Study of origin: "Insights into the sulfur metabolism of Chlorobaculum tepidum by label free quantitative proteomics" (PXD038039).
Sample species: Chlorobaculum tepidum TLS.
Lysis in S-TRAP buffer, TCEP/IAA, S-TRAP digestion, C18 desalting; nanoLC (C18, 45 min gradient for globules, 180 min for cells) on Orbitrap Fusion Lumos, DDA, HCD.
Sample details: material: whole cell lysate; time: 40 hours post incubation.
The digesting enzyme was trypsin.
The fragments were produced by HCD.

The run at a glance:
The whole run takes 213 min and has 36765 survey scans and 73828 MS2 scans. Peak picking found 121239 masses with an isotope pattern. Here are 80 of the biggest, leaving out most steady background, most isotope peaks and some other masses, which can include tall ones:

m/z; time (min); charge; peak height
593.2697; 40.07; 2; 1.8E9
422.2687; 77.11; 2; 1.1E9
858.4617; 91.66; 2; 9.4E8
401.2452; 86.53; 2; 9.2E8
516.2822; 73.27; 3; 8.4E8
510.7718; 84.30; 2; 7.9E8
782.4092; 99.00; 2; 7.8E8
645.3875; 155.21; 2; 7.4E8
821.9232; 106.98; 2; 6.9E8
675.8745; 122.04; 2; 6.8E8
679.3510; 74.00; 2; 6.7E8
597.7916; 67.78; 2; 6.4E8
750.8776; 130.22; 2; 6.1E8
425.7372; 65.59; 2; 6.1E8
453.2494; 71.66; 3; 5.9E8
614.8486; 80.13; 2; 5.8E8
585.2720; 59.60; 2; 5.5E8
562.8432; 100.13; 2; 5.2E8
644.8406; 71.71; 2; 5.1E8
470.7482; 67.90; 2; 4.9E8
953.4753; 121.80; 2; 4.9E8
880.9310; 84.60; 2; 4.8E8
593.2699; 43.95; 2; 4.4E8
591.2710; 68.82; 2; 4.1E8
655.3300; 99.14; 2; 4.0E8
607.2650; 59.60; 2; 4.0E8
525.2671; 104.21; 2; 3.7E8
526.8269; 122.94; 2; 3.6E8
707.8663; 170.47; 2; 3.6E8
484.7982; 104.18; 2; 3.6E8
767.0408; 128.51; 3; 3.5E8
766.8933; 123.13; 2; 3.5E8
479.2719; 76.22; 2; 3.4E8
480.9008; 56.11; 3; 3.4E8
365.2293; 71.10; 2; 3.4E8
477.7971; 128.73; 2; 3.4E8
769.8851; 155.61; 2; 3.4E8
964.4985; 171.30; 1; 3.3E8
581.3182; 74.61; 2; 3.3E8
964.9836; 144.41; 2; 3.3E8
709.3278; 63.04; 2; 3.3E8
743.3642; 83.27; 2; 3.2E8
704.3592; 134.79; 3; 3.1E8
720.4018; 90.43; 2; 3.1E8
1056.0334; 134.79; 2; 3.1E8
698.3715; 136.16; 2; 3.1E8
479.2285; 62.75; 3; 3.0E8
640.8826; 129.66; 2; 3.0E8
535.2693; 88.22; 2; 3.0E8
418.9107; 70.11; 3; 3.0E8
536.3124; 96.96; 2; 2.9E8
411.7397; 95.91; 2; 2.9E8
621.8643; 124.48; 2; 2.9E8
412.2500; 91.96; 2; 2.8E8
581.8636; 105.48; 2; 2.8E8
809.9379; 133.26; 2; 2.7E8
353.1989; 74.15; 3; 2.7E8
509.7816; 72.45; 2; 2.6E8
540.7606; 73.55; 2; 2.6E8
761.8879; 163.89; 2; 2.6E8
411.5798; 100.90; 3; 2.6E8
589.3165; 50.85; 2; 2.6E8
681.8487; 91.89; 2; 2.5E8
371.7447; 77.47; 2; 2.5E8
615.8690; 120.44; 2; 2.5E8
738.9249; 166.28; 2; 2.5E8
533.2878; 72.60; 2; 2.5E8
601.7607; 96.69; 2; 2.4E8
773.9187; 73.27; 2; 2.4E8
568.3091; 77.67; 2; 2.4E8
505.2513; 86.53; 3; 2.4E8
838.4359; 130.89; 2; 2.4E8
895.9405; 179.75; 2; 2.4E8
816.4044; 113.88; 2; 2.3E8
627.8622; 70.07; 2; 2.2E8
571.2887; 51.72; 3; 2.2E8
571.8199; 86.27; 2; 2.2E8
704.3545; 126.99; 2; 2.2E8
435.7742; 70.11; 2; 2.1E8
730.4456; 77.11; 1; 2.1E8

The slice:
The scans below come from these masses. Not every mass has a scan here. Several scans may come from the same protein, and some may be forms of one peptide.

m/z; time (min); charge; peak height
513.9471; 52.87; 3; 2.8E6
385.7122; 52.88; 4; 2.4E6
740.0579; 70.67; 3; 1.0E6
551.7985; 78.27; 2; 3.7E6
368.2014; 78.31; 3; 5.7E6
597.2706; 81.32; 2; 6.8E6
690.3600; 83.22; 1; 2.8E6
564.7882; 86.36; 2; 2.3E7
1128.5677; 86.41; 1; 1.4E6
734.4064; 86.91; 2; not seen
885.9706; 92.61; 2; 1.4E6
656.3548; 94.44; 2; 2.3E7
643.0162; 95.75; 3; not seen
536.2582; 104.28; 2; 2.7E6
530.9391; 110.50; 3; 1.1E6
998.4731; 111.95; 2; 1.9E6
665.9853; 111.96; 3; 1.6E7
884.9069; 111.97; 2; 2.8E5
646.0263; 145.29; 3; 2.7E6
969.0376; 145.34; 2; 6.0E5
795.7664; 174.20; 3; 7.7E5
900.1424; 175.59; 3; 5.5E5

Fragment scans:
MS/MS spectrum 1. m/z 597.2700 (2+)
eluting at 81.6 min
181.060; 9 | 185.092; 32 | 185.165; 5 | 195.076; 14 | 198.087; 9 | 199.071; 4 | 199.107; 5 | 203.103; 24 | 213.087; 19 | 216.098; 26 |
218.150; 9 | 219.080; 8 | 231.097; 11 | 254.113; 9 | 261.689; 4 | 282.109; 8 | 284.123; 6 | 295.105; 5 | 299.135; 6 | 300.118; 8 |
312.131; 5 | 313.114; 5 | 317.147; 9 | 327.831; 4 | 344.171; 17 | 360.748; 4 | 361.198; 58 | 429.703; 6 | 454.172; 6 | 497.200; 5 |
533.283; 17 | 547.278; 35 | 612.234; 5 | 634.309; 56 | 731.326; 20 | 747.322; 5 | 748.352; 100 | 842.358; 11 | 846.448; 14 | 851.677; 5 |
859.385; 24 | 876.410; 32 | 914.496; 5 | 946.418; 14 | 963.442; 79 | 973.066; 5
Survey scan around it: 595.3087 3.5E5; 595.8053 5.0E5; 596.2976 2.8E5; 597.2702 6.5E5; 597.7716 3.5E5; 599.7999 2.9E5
Explained peaks:
- y2 +WR, 361.20
- y3 +W, 547.28
- y4 +S, 634.31
- y5 +N, 748.35
- y6 +Q, 876.41
- y7 +S, 963.44
- b2 +ET, 231.10
- y2-NH3, 344.17
- y5-NH3, 731.33
- y6-NH3, 859.39
- y6-H2O^2+, 429.70
- y7-NH3, 946.42
- b2-H2O, 213.09
- b3-H2O, 300.12
- a2, 203.10
- SQ-H2O internal, 198.09
- SQ internal, 216.10
- TSQ-H2O internal, 299.14
- TSQ internal, 317.15
First choice: ETSQNSWWR
Estimated probability: 0.99

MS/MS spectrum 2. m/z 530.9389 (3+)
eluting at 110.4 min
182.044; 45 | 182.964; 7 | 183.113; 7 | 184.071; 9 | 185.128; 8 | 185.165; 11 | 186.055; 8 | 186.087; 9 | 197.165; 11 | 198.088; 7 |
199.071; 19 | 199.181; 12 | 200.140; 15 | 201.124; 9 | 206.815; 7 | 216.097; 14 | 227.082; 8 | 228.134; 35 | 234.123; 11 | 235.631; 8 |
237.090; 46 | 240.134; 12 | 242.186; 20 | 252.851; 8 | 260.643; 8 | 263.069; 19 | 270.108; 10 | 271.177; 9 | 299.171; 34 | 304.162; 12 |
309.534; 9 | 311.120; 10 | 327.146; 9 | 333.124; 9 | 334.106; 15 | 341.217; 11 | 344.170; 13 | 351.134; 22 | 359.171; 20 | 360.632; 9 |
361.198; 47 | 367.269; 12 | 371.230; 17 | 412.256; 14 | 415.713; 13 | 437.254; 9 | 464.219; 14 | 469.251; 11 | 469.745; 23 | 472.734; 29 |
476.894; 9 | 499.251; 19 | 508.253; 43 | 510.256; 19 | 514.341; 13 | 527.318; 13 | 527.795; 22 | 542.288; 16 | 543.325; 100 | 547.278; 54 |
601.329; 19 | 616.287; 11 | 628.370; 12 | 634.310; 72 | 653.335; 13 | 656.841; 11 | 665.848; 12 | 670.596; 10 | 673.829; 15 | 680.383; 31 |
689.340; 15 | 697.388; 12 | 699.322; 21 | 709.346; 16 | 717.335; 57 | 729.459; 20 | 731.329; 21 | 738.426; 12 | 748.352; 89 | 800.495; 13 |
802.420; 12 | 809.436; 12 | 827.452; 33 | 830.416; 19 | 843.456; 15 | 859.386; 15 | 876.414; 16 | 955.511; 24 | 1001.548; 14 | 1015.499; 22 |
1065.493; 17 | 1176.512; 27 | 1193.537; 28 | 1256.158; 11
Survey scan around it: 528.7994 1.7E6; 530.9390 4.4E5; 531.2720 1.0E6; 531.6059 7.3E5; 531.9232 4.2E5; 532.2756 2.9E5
Against scan 1, this peptide measures about 397.27 Da heavier. Recurring here: that scan's y2, y3, y4, y5 and y6. Moved by the same mass: that scan's b2 to 628.37 (b6 here).
Explained peaks:
- y2 +WR, 361.20
- y3 +W, 547.28
- y4 +S, 634.31
- y5 +N, 748.35
- y6 +Q, 876.41
- y9 +ETS, 1193.54
- b5, 527.32
- b6 +T, 628.37
- b8 +SQ, 843.46
- y2-NH3, 344.17
- y5-NH3, 731.33
- y6-NH3, 859.39
- y9-NH3, 1176.51
- y11-NH3^2+, 709.35
- b7-H2O, 697.39
- a3, 242.19
- LKE internal, 371.23
First choice: GVLKETSQNSWWR
Estimated probability: 0.99

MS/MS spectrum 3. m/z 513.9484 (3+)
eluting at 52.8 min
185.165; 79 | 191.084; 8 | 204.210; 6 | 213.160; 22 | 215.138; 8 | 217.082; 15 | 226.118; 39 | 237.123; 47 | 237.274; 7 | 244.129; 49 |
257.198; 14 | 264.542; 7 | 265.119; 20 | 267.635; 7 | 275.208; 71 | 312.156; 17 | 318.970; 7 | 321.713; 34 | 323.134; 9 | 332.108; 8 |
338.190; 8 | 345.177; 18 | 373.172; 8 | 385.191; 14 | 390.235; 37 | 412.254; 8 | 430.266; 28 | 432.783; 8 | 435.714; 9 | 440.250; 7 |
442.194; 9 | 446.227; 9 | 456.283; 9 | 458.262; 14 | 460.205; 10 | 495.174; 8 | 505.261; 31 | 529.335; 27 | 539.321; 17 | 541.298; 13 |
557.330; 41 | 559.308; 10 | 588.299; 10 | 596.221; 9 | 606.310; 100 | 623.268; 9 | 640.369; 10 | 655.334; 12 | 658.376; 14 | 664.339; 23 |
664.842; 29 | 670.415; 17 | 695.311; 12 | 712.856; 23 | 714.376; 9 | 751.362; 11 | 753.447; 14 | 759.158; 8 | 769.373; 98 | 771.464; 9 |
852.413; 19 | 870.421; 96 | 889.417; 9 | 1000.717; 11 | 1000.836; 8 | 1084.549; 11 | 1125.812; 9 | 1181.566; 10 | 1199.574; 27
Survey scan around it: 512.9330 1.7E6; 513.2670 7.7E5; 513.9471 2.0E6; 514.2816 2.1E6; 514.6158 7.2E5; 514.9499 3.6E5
Explained peaks:
- y2 +KK, 275.21
- y3 +D, 390.24
- y4 +D, 505.26
- y5 +T, 606.31
- y6 +Y, 769.37
- y6^2+, 385.19
- y7 +T, 870.42
- y7^2+, 435.71
- y9 +TI, 1084.55
- y10 +D, 1199.57
- y11^2+ +K, 664.34
- b2 +IV, 213.16
- b4 +KD, 456.28
- b5 +T, 557.33
- b6 +I, 670.42
- b7 +T, 771.46
- y2-H2O, 257.20
- y4-H2O^2+, 244.13
- y5-H2O, 588.30
- y6-H2O, 751.36
- y7-H2O, 852.41
- y10-H2O, 1181.57
- y11-H2O^2+, 655.33
- b5-H2O, 539.32
- b7-H2O, 753.45
- a2, 185.17
- a5, 529.34
- TI internal, 215.14
- DT internal, 217.08
- TY-CO internal, 237.12
- TY internal, 265.12
- TDD internal, 332.11
- KDT internal, 345.18
- KDTI internal, 458.26
- TDDK internal, 460.21
- YTDD internal, 495.17
- y11^2+ iso1, 664.84
First choice: IVKDTITYTDDKK
Estimated probability: 0.99

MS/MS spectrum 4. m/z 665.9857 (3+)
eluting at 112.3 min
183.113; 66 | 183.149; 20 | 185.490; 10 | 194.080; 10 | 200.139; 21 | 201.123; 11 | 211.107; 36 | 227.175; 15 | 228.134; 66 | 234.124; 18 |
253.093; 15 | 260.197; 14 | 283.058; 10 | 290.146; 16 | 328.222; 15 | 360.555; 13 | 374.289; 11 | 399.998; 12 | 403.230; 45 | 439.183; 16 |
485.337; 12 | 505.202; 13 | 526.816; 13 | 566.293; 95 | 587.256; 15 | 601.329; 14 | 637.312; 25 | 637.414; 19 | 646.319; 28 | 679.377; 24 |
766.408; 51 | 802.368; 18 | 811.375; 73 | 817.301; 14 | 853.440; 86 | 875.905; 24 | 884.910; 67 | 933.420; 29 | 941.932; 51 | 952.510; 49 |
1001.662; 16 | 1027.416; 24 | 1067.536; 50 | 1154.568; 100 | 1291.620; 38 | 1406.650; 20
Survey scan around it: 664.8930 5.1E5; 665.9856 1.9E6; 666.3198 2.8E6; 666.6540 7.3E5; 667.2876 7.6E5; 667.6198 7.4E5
Explained peaks:
- y2 +DR, 290.15
- y3 +L, 403.23
- y4 +Y, 566.29
- y5 +L, 679.38
- y6 +S, 766.41
- y7 +S, 853.44
- y8 +V, 952.51
- y9 +D, 1067.54
- y10 +S, 1154.57
- y11 +H, 1291.62
- y11^2+, 646.32
- y12 +D, 1406.65
- y14^2+ +SQ, 811.38
- y15^2+ +F, 884.91
- y16^2+ +N, 941.93
- b2 +LN, 228.13
- y11-H2O^2+, 637.31
- y14-H2O^2+, 802.37
- y15-H2O^2+, 875.91
- y16-NH3^2+, 933.42
- b2-NH3, 211.11
- b9-NH3, 1027.42
- a2, 200.14
- SL-H2O internal, 183.11
- SL internal, 201.12
- DH internal, 253.09
First choice: LNFSQDHSDVSSLYLDR
Estimated probability: 0.99

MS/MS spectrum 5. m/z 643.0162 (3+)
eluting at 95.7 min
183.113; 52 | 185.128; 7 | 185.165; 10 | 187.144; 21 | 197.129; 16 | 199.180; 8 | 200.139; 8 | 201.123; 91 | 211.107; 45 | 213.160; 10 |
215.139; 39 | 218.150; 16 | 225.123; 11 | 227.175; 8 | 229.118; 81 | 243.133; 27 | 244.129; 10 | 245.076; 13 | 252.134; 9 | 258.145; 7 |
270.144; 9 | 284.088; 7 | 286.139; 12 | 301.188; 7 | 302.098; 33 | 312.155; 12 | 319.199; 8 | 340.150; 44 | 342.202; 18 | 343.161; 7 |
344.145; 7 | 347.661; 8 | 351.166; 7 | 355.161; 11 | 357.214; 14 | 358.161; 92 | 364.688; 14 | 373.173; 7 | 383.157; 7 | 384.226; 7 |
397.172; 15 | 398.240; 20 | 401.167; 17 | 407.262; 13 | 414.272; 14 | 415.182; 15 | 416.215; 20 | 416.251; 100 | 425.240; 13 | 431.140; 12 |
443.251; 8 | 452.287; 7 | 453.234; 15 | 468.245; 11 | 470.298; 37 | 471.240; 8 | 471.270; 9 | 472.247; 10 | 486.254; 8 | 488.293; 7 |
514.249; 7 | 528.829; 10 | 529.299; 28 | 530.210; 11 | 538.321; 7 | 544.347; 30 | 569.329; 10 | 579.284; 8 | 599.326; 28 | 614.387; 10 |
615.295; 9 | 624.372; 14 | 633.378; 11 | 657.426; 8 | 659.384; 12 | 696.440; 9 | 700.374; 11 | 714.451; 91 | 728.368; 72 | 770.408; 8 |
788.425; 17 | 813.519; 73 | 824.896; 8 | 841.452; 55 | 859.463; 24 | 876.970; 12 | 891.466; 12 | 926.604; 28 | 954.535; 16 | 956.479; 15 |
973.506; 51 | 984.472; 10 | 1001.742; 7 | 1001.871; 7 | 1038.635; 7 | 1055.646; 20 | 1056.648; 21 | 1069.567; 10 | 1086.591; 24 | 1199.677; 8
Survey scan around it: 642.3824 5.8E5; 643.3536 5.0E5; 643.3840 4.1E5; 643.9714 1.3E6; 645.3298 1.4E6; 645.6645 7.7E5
Explained peaks:
- y5, 659.38
- y6 +E, 788.43
- y7 +A, 859.46
- y8 +N, 973.51
- y9 +L, 1086.59
- y10 +L, 1199.68
- b4, 471.27
- b5 +Q, 599.33
- b6 +E, 728.37
- b6^2+, 364.69
- b7 +L, 841.45
- b8 +L, 954.54
- y2-H2O, 258.15
- y8-NH3, 956.48
- y9-NH3, 1069.57
- y15-H2O^2+, 876.97
- a6, 700.37
First choice: RISNQELLNAENRIEK
Estimated probability: 0.99

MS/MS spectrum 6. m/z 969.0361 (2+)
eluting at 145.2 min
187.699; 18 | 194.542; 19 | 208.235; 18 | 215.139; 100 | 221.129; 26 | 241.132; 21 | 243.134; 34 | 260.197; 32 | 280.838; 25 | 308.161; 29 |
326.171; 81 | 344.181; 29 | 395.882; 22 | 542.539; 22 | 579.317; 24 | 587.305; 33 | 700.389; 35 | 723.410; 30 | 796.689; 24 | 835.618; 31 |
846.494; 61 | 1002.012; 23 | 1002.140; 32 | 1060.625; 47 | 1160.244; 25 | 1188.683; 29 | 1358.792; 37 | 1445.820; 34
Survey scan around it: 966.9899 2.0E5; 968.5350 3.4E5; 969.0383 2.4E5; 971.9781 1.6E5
Explained peaks:
- y2 +LK, 260.20
- y7, 846.49
- y9 +TI, 1060.63
- y10 +Q, 1188.68
- y12 +GL, 1358.79
- y13 +S, 1445.82
- y13^2+, 723.41
- b2 +EI, 243.13
- b3 +T, 344.18
- y6-H2O, 700.39
- b3-H2O, 326.17
- a2, 215.14
First choice: EITFSGLQTIKESELLK via the M+1 peak
Estimated probability: 0.99

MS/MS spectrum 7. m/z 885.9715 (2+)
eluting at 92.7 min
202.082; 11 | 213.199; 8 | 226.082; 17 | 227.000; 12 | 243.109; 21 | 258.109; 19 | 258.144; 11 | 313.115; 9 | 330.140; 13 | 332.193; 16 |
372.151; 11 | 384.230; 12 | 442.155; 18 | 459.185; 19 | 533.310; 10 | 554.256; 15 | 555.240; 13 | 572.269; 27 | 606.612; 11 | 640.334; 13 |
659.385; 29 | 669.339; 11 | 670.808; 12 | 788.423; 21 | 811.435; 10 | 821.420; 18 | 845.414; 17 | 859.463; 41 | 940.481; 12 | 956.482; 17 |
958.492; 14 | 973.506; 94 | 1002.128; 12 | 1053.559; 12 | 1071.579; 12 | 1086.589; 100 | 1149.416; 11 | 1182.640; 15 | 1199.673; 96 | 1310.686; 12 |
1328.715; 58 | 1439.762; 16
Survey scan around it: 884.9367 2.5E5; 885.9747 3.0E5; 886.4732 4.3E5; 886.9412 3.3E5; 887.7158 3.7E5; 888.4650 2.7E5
Relative to scan 5, this peptide measures about 156.10 Da lighter. Recurring here: that scan's y5, y6, y7, y8, y9 and y10. Shifted by that mass: scan 5's b6 to 572.27 (b5 here).
Explained peaks:
- y5, 659.39
- y6 +E, 788.42
- y7 +A, 859.46
- y8 +N, 973.51
- y9 +L, 1086.59
- y10 +L, 1199.67
- y11 +E, 1328.72
- b5, 572.27
- y2-H2O, 258.14
- y8-NH3, 956.48
- y10-NH3, 1182.64
- b5-H2O, 554.26
- b5-NH3, 555.24
- SN internal, 202.08
- NQ internal, 243.11
- QE internal, 258.11
- SNQ internal, 330.14
- NQE internal, 372.15
- SNQE internal, 459.19
First choice: ISNQELLNAENRIEK
Estimated probability: 0.99

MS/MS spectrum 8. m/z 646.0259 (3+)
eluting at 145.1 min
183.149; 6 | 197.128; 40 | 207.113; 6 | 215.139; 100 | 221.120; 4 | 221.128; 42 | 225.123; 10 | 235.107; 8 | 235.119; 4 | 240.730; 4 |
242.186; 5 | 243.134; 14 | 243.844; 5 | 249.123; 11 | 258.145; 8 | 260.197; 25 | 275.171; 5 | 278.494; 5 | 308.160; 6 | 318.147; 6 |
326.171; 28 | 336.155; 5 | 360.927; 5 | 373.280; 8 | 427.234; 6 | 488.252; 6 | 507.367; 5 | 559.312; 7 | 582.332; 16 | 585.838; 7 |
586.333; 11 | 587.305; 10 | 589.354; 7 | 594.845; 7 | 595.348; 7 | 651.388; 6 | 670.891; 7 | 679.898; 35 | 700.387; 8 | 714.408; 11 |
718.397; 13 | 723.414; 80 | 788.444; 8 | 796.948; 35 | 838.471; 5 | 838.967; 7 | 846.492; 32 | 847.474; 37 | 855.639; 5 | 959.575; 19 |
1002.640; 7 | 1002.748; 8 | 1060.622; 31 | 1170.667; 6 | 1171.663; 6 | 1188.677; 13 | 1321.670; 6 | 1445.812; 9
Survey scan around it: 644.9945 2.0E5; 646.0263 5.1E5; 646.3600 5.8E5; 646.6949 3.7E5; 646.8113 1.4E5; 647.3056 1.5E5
Explained peaks:
- y2 +LK, 260.20
- y3 +L, 373.28
- y5 +SE, 589.35
- y6 +E, 718.40
- y7 +K, 846.49
- y8 +I, 959.58
- y9 +T, 1060.62
- y10 +Q, 1188.68
- y10^2+, 594.85
- y11^2+ +L, 651.39
- y12^2+ +G, 679.90
- y13 +S, 1445.81
- y13^2+, 723.41
- y14^2+ +F, 796.95
- y15^2+ +T, 847.47
- b2 +EI, 243.13
- y2-H2O, 242.19
- y6-H2O, 700.39
- y10-H2O, 1170.67
- y10-NH3, 1171.66
- y10-H2O^2+, 585.84
- y10-NH3^2+, 586.33
- y12-H2O^2+, 670.89
- y13-H2O^2+, 714.41
- y15-H2O^2+, 838.47
- b2-H2O, 225.12
- b3-H2O, 326.17
- a2, 215.14
- FS-CO internal, 207.11
- TF-CO internal, 221.13
- FS internal, 235.11
- TF internal, 249.12
- KE internal, 258.15
- TFS-H2O internal, 318.15
- TFS internal, 336.16
- y10^2+ iso1, 595.35
- y15-H2O^2+ iso1, 838.97
First choice: EITFSGLQTIKESELLK
Estimated probability: 0.99

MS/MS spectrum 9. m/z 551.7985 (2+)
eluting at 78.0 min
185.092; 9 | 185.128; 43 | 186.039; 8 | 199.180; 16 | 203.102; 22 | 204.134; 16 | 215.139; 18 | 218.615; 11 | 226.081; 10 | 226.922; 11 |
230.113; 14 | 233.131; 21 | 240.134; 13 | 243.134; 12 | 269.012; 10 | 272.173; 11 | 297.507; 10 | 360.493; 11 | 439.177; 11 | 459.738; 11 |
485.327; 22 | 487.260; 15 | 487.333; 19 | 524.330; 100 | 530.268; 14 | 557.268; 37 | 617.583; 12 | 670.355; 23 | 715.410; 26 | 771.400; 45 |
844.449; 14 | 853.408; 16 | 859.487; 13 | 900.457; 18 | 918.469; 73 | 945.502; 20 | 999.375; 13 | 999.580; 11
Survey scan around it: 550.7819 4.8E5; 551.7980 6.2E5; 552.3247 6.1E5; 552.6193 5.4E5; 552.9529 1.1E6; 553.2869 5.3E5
Explained peaks:
- y5, 557.27
- y6 +I, 670.36
- y7 +T, 771.40
- y8 +F, 918.47
- y8^2+, 459.74
- b2 +AI, 185.13
- y8-H2O, 900.46
First choice: AIFTIHEGSK
Estimated probability: 0.90

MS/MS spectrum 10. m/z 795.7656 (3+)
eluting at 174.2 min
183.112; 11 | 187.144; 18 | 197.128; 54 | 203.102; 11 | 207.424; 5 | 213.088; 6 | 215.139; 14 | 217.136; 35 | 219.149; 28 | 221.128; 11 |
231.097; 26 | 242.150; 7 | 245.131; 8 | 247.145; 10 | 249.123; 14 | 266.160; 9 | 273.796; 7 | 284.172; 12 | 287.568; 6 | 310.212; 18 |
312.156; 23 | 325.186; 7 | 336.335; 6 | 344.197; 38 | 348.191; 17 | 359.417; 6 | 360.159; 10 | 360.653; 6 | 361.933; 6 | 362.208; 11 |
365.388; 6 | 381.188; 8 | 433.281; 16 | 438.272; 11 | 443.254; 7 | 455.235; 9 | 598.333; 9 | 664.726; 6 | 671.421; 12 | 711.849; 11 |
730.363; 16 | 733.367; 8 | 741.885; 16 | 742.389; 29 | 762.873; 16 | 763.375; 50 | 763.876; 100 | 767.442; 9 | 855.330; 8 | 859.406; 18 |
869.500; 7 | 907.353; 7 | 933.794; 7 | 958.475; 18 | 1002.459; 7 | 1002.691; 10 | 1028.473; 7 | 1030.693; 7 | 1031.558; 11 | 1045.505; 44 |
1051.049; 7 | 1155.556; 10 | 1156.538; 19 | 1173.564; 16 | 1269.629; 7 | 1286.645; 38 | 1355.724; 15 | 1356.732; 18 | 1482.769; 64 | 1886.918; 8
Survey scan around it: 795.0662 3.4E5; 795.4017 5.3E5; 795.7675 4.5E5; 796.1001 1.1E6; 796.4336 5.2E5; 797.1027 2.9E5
Explained peaks:
- y2 +HK, 284.17
- y4 +GN, 455.24
- y6 +FQ, 730.36
- y7 +E, 859.41
- y8 +V, 958.48
- y9 +S, 1045.51
- y10 +Q, 1173.56
- y11 +L, 1286.65
- y13 +PV, 1482.77
- y13^2+, 741.89
- b2 +LT, 215.14
- b3 +F, 362.21
- y2-H2O, 266.16
- y3-NH3, 381.19
- y9-NH3, 1028.47
- y10-H2O, 1155.56
- y10-NH3, 1156.54
- y11-NH3, 1269.63
- b2-H2O, 197.13
- b3-H2O, 344.20
- a2, 187.14
- LPV internal, 310.21
- TFV internal, 348.19
- PVLQ internal, 438.27
First choice: LTFVVTELPVLQSVEFQGNHK
Estimated probability: 0.99
Another precursor seems to contribute: MIDFGGFLM(ox)PVQYTGIIAEHK [z=3] - b2 245.13, b3 360.16, y7 767.44, y9 1031.56, y12 1355.72

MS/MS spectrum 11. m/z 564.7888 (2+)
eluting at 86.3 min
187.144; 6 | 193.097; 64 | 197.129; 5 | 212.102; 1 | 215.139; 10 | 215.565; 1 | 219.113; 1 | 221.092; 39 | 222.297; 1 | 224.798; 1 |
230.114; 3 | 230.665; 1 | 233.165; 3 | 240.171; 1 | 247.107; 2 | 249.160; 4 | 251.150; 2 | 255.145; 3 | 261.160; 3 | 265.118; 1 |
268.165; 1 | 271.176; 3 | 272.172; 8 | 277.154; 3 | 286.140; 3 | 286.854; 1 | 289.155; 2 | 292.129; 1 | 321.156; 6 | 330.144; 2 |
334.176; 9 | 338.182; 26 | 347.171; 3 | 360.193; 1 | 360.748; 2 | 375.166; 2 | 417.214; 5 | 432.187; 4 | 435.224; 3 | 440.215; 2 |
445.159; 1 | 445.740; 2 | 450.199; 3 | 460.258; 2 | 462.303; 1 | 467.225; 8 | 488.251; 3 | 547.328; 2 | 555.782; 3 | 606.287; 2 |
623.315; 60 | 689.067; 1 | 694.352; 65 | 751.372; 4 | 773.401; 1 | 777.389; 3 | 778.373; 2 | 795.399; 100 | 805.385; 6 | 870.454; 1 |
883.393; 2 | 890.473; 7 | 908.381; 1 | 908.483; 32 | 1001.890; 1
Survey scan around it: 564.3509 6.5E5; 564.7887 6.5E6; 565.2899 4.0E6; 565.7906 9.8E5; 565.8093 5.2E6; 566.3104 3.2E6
Explained peaks:
- y2 +YR, 338.18
- y3 +E, 467.23
- y5 +GV, 623.32
- y6 +A, 694.35
- y7 +T, 795.40
- y8 +L, 908.48
- b2 +GY, 221.09
- b3 +L, 334.18
- b4 +T, 435.22
- y2-NH3, 321.16
- y3-NH3, 450.20
- y5-NH3, 606.29
- y7-H2O, 777.39
- y7-NH3, 778.37
- y8-H2O, 890.47
- y8-H2O^2+, 445.74
- b4-H2O, 417.21
- b5-H2O, 488.25
- a2, 193.10
- parent-H2O^2+, 555.78
- LT-CO internal, 187.14
- LT-H2O internal, 197.13
- TAG-H2O internal, 212.10
- LT internal, 215.14
- TAG internal, 230.11
- YL-CO internal, 249.16
- YL internal, 277.15
- GVE internal, 286.14
First choice: GYLTAGVEYR
Estimated probability: 0.99

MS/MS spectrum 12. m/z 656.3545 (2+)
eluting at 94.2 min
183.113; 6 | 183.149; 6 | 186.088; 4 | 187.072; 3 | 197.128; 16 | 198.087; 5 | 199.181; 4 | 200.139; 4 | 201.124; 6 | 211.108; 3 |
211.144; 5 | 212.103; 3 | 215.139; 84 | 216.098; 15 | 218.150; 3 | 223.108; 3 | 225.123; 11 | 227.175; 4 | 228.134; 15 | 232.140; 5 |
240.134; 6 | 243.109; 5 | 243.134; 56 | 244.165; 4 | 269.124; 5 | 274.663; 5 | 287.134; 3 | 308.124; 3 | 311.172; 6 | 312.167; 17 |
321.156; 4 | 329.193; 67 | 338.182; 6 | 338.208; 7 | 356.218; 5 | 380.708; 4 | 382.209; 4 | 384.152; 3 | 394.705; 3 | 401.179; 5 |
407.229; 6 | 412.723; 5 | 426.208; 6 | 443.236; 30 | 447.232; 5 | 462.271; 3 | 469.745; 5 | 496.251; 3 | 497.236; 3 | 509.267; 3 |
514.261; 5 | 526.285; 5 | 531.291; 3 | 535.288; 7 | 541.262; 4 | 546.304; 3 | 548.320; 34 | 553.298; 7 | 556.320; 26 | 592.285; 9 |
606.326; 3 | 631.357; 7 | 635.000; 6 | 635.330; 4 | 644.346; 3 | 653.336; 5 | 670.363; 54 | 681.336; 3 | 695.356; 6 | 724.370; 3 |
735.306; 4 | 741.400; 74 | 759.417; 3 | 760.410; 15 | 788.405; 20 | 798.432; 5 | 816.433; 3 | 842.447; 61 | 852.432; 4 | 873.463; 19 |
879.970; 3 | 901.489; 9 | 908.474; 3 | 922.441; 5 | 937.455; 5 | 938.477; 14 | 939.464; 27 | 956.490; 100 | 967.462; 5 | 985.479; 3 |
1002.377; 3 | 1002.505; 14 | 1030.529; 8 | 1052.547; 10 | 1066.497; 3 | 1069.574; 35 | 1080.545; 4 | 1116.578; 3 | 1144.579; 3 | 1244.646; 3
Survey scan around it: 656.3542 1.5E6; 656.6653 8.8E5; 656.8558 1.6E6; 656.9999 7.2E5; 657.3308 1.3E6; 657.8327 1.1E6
Explained peaks:
- y2 +GR, 232.14
- y3 +P, 329.19
- y4 +N, 443.24
- y5 +L, 556.32
- y6 +N, 670.36
- y7 +A, 741.40
- y8 +T, 842.45
- y9 +N, 956.49
- y10 +L, 1069.57
- y10^2+, 535.29
- b2 +EL, 243.13
- b3 +L, 356.22
- y3-NH3, 312.17
- y4-NH3, 426.21
- y6-NH3, 653.34
- y7-NH3, 724.37
- y8-H2O^2+, 412.72
- y9-H2O, 938.48
- y9-NH3, 939.46
- y9-H2O^2+, 469.75
- y10-NH3, 1052.55
- y10-H2O^2+, 526.29
- b2-H2O, 225.12
- b3-H2O, 338.21
- b5-H2O, 553.30
- a2, 215.14
- AN internal, 186.09
- NT-H2O internal, 198.09
- LL-CO internal, 199.18
- LN-CO internal, 200.14
- NP internal, 212.10
- NT internal, 216.10
- LL internal, 227.18
- LN internal, 228.13
- NPG internal, 269.12
- NTA internal, 287.13
- LNPG internal, 382.21
- NTAN internal, 401.18
First choice: ELLNTANLNPGR
Estimated probability: 0.99
Another precursor seems to contribute: SGYQRPVIEGGQM(ox)PIYR [z=3] - b3 308.12, y2 338.18, y4 548.32, b5 592.29, y5 695.36, b7 788.41, b8 901.49, y8 937.46, b9 1030.53, y9 1066.50, b11 1144.58

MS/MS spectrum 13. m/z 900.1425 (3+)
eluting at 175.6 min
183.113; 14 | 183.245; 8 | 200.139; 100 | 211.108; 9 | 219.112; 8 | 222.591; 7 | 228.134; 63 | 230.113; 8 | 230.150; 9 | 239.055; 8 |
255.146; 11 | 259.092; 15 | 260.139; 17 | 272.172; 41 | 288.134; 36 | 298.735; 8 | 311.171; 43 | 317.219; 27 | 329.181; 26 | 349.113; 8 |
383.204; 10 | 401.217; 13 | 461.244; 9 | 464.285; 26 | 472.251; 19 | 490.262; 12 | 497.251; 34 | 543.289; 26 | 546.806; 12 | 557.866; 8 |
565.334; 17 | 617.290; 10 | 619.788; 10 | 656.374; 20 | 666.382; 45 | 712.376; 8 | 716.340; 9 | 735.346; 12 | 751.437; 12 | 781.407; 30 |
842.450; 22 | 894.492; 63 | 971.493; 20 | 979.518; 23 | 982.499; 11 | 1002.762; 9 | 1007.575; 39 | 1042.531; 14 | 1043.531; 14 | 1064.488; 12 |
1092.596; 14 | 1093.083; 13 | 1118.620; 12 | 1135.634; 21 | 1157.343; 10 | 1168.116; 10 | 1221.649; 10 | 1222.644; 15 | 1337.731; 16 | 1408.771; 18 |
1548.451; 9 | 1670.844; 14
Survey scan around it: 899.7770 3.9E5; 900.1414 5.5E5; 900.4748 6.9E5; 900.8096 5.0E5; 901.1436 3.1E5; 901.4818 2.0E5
Explained peaks:
- y3 +GIK, 317.22
- y4 +F, 464.29
- y5 +T, 565.33
- y6 +T, 666.38
- y7 +D, 781.41
- y8 +L, 894.49
- y9 +I, 1007.58
- y10 +Q, 1135.63
- y12 +TT, 1337.73
- y13 +A, 1408.77
- b2 +NI, 228.13
- b3 +T, 329.18
- b2-NH3, 211.11
- b3-H2O, 311.17
- b4-H2O, 497.25
- a2, 200.14
- FA internal, 219.11
- TQ internal, 230.11
- TK internal, 230.15
- TW-CO internal, 260.14
- TW internal, 288.13
- ITW internal, 401.22
First choice: NITWIGNTKDFATTQILDTTFGIK
Estimated probability: 0.99

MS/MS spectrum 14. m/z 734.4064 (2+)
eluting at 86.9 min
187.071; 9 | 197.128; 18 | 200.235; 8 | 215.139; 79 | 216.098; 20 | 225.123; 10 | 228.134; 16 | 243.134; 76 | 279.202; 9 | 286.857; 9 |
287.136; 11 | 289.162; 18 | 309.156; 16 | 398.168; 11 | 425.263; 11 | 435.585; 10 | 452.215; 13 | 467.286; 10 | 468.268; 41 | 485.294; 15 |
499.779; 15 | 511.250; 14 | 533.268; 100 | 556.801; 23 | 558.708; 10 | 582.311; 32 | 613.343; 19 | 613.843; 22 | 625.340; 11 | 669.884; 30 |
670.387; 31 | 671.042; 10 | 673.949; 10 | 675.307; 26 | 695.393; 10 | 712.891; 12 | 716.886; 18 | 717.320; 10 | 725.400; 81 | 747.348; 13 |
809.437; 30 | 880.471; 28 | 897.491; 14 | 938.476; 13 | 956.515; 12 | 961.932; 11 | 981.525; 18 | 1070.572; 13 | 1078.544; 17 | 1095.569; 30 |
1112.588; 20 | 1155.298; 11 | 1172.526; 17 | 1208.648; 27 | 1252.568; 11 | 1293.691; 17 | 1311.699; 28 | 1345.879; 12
Compared with scan 12, the neutral mass is about 156.10 Da heavier. Shared peaks include scan 12's b2. Shifted by that mass, divided by the ion's charge: that scan's y3 to 485.29 (y4 here), y9 to 1112.59 (y10 here), y10^2+ to 613.34 (y11^2+ here).
Explained peaks:
- y4, 485.29
- y9^2+, 499.78
- y10 +N, 1112.59
- y10^2+, 556.80
- y11^2+ +L, 613.34
- y12^2+ +L, 669.88
- b2 +EL, 243.13
- b12, 1293.69
- y4-H2O, 467.29
- y4-NH3, 468.27
- y5-NH3, 582.31
- y6-NH3, 695.39
- y7-NH3, 809.44
- y8-NH3, 880.47
- y9-NH3, 981.53
- y10-NH3, 1095.57
- y11-NH3, 1208.65
- b2-H2O, 225.12
- a2, 215.14
- parent-H2O^2+, 725.40
- NT internal, 216.10
- LN internal, 228.13
- NTA internal, 287.14
- y11^2+ iso1, 613.84
- y12^2+ iso1, 670.39
First choice: ELLNTANLNPGRR
Estimated probability: 0.99

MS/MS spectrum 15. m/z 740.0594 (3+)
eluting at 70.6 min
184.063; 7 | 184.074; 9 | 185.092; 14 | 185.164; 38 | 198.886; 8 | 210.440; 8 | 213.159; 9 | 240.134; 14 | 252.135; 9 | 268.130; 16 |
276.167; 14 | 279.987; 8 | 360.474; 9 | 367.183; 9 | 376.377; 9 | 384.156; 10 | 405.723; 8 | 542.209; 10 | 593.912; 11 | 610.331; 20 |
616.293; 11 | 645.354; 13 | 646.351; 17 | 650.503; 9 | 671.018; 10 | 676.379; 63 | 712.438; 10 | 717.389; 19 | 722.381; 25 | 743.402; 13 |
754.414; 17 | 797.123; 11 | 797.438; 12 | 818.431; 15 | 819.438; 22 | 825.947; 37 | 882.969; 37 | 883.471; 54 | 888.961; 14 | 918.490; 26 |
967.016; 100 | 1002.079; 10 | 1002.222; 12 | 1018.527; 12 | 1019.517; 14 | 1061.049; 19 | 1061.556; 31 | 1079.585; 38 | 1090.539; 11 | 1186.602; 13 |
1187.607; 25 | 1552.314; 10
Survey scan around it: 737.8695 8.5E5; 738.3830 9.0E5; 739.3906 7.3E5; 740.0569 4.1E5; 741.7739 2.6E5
Explained peaks:
- y2 +TR, 276.17
- y5 +IQE, 646.35
- y6 +P, 743.40
- y10, 1079.59
- y15^2+, 797.44
- y16^2+ +G, 825.95
- y17^2+ +N, 882.97
- y18^2+ +A, 918.49
- y19^2+ +P, 967.02
- y21^2+ +ST, 1061.05
- b2 +PS, 185.09
- y12-NH3^2+, 645.35
- b3-H2O, 268.13
- APA internal, 240.13
- y17^2+ iso1, 883.47
- y21^2+ iso1, 1061.56
First choice: PSTPANGSVTARPAPAPIQETR
Estimated probability: 0.99

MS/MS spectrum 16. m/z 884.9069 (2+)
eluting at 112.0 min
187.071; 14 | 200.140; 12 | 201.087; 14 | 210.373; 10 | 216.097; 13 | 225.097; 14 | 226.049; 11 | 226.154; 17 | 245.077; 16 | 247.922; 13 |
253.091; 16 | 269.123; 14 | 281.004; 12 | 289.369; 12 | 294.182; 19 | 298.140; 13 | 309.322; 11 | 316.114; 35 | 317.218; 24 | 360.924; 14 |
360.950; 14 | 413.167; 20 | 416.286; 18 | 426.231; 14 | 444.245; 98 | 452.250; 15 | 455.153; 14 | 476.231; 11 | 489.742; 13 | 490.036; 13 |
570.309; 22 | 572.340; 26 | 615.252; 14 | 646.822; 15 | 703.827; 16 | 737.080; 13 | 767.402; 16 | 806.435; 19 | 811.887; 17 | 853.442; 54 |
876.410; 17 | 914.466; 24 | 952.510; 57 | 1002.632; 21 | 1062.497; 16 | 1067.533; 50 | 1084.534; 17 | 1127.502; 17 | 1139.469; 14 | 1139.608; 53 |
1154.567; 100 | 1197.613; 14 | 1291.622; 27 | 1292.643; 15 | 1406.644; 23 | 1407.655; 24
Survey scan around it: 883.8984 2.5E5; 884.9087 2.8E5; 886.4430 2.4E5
Relative to scan 4, this peptide measures about 227.14 Da lighter. Recurring here: that scan's y7, y8, y9, y10, y11 and y12.
Explained peaks:
- y7, 853.44
- y8 +V, 952.51
- y9 +D, 1067.53
- y10 +S, 1154.57
- y11 +H, 1291.62
- y12 +D, 1406.64
- y12^2+, 703.83
- b5, 615.25
- parent-NH3^2+, 876.41
- DHSD internal, 455.15
- y12 iso1, 1407.66
First choice: FSQDHSDVSSLYLDR
Estimated probability: 0.90

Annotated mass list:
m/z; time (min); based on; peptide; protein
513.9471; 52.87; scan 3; IVKDTITYTDDKK; Outer membrane protein assembly factor BamA (Q8KFQ6)
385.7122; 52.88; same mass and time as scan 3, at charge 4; IVKDTITYTDDKK; Outer membrane protein assembly factor BamA (Q8KFQ6)
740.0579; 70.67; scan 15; PSTPANGSVTARPAPAPIQETR; Outer membrane protein assembly factor BamA (Q8KFQ6)
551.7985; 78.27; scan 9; AIFTIHEGSK; Outer membrane protein assembly factor BamA (Q8KFQ6)
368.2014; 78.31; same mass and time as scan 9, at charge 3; AIFTIHEGSK; Outer membrane protein assembly factor BamA (Q8KFQ6)
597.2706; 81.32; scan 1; ETSQNSWWR; Outer membrane protein assembly factor BamA (Q8KFQ6)
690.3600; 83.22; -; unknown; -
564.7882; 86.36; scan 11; GYLTAGVEYR; Outer membrane protein assembly factor BamA (Q8KFQ6)
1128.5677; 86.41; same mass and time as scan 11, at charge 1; GYLTAGVEYR; Outer membrane protein assembly factor BamA (Q8KFQ6)
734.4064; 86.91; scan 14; ELLNTANLNPGRR; Outer membrane protein assembly factor BamA (Q8KFQ6)
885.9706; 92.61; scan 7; ISNQELLNAENRIEK; Outer membrane protein assembly factor BamA (Q8KFQ6)
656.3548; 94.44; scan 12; ELLNTANLNPGR; Outer membrane protein assembly factor BamA (Q8KFQ6)
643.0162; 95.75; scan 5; RISNQELLNAENRIEK; Outer membrane protein assembly factor BamA (Q8KFQ6)
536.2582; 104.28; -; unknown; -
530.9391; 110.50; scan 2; GVLKETSQNSWWR; Outer membrane protein assembly factor BamA (Q8KFQ6)
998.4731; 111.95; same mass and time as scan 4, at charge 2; LNFSQDHSDVSSLYLDR; Outer membrane protein assembly factor BamA (Q8KFQ6)
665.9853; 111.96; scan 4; LNFSQDHSDVSSLYLDR; Outer membrane protein assembly factor BamA (Q8KFQ6)
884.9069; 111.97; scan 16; FSQDHSDVSSLYLDR; Outer membrane protein assembly factor BamA (Q8KFQ6)
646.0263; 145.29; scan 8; EITFSGLQTIKESELLK; Outer membrane protein assembly factor BamA (Q8KFQ6)
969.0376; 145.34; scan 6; EITFSGLQTIKESELLK via the M+1 peak; Outer membrane protein assembly factor BamA (Q8KFQ6)
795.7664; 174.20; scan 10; LTFVVTELPVLQSVEFQGNHK; Outer membrane protein assembly factor BamA (Q8KFQ6)
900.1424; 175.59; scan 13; NITWIGNTKDFATTQILDTTFGIK; Outer membrane protein assembly factor BamA (Q8KFQ6)

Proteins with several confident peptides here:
- Scans 1, 2, 3, 4, 5, 6, 7, 8, 9, 10, 11, 12, 13, 14, 15 and 16: 15 peptides of Outer membrane protein assembly factor BamA (CT0266, Q8KFQ6). These scans cover residues 34-55, 61-77, 124-144, 149-176, 182-191, 202-211, 232-244, 278-290, 308-331 and 345-361 of its 836 residues.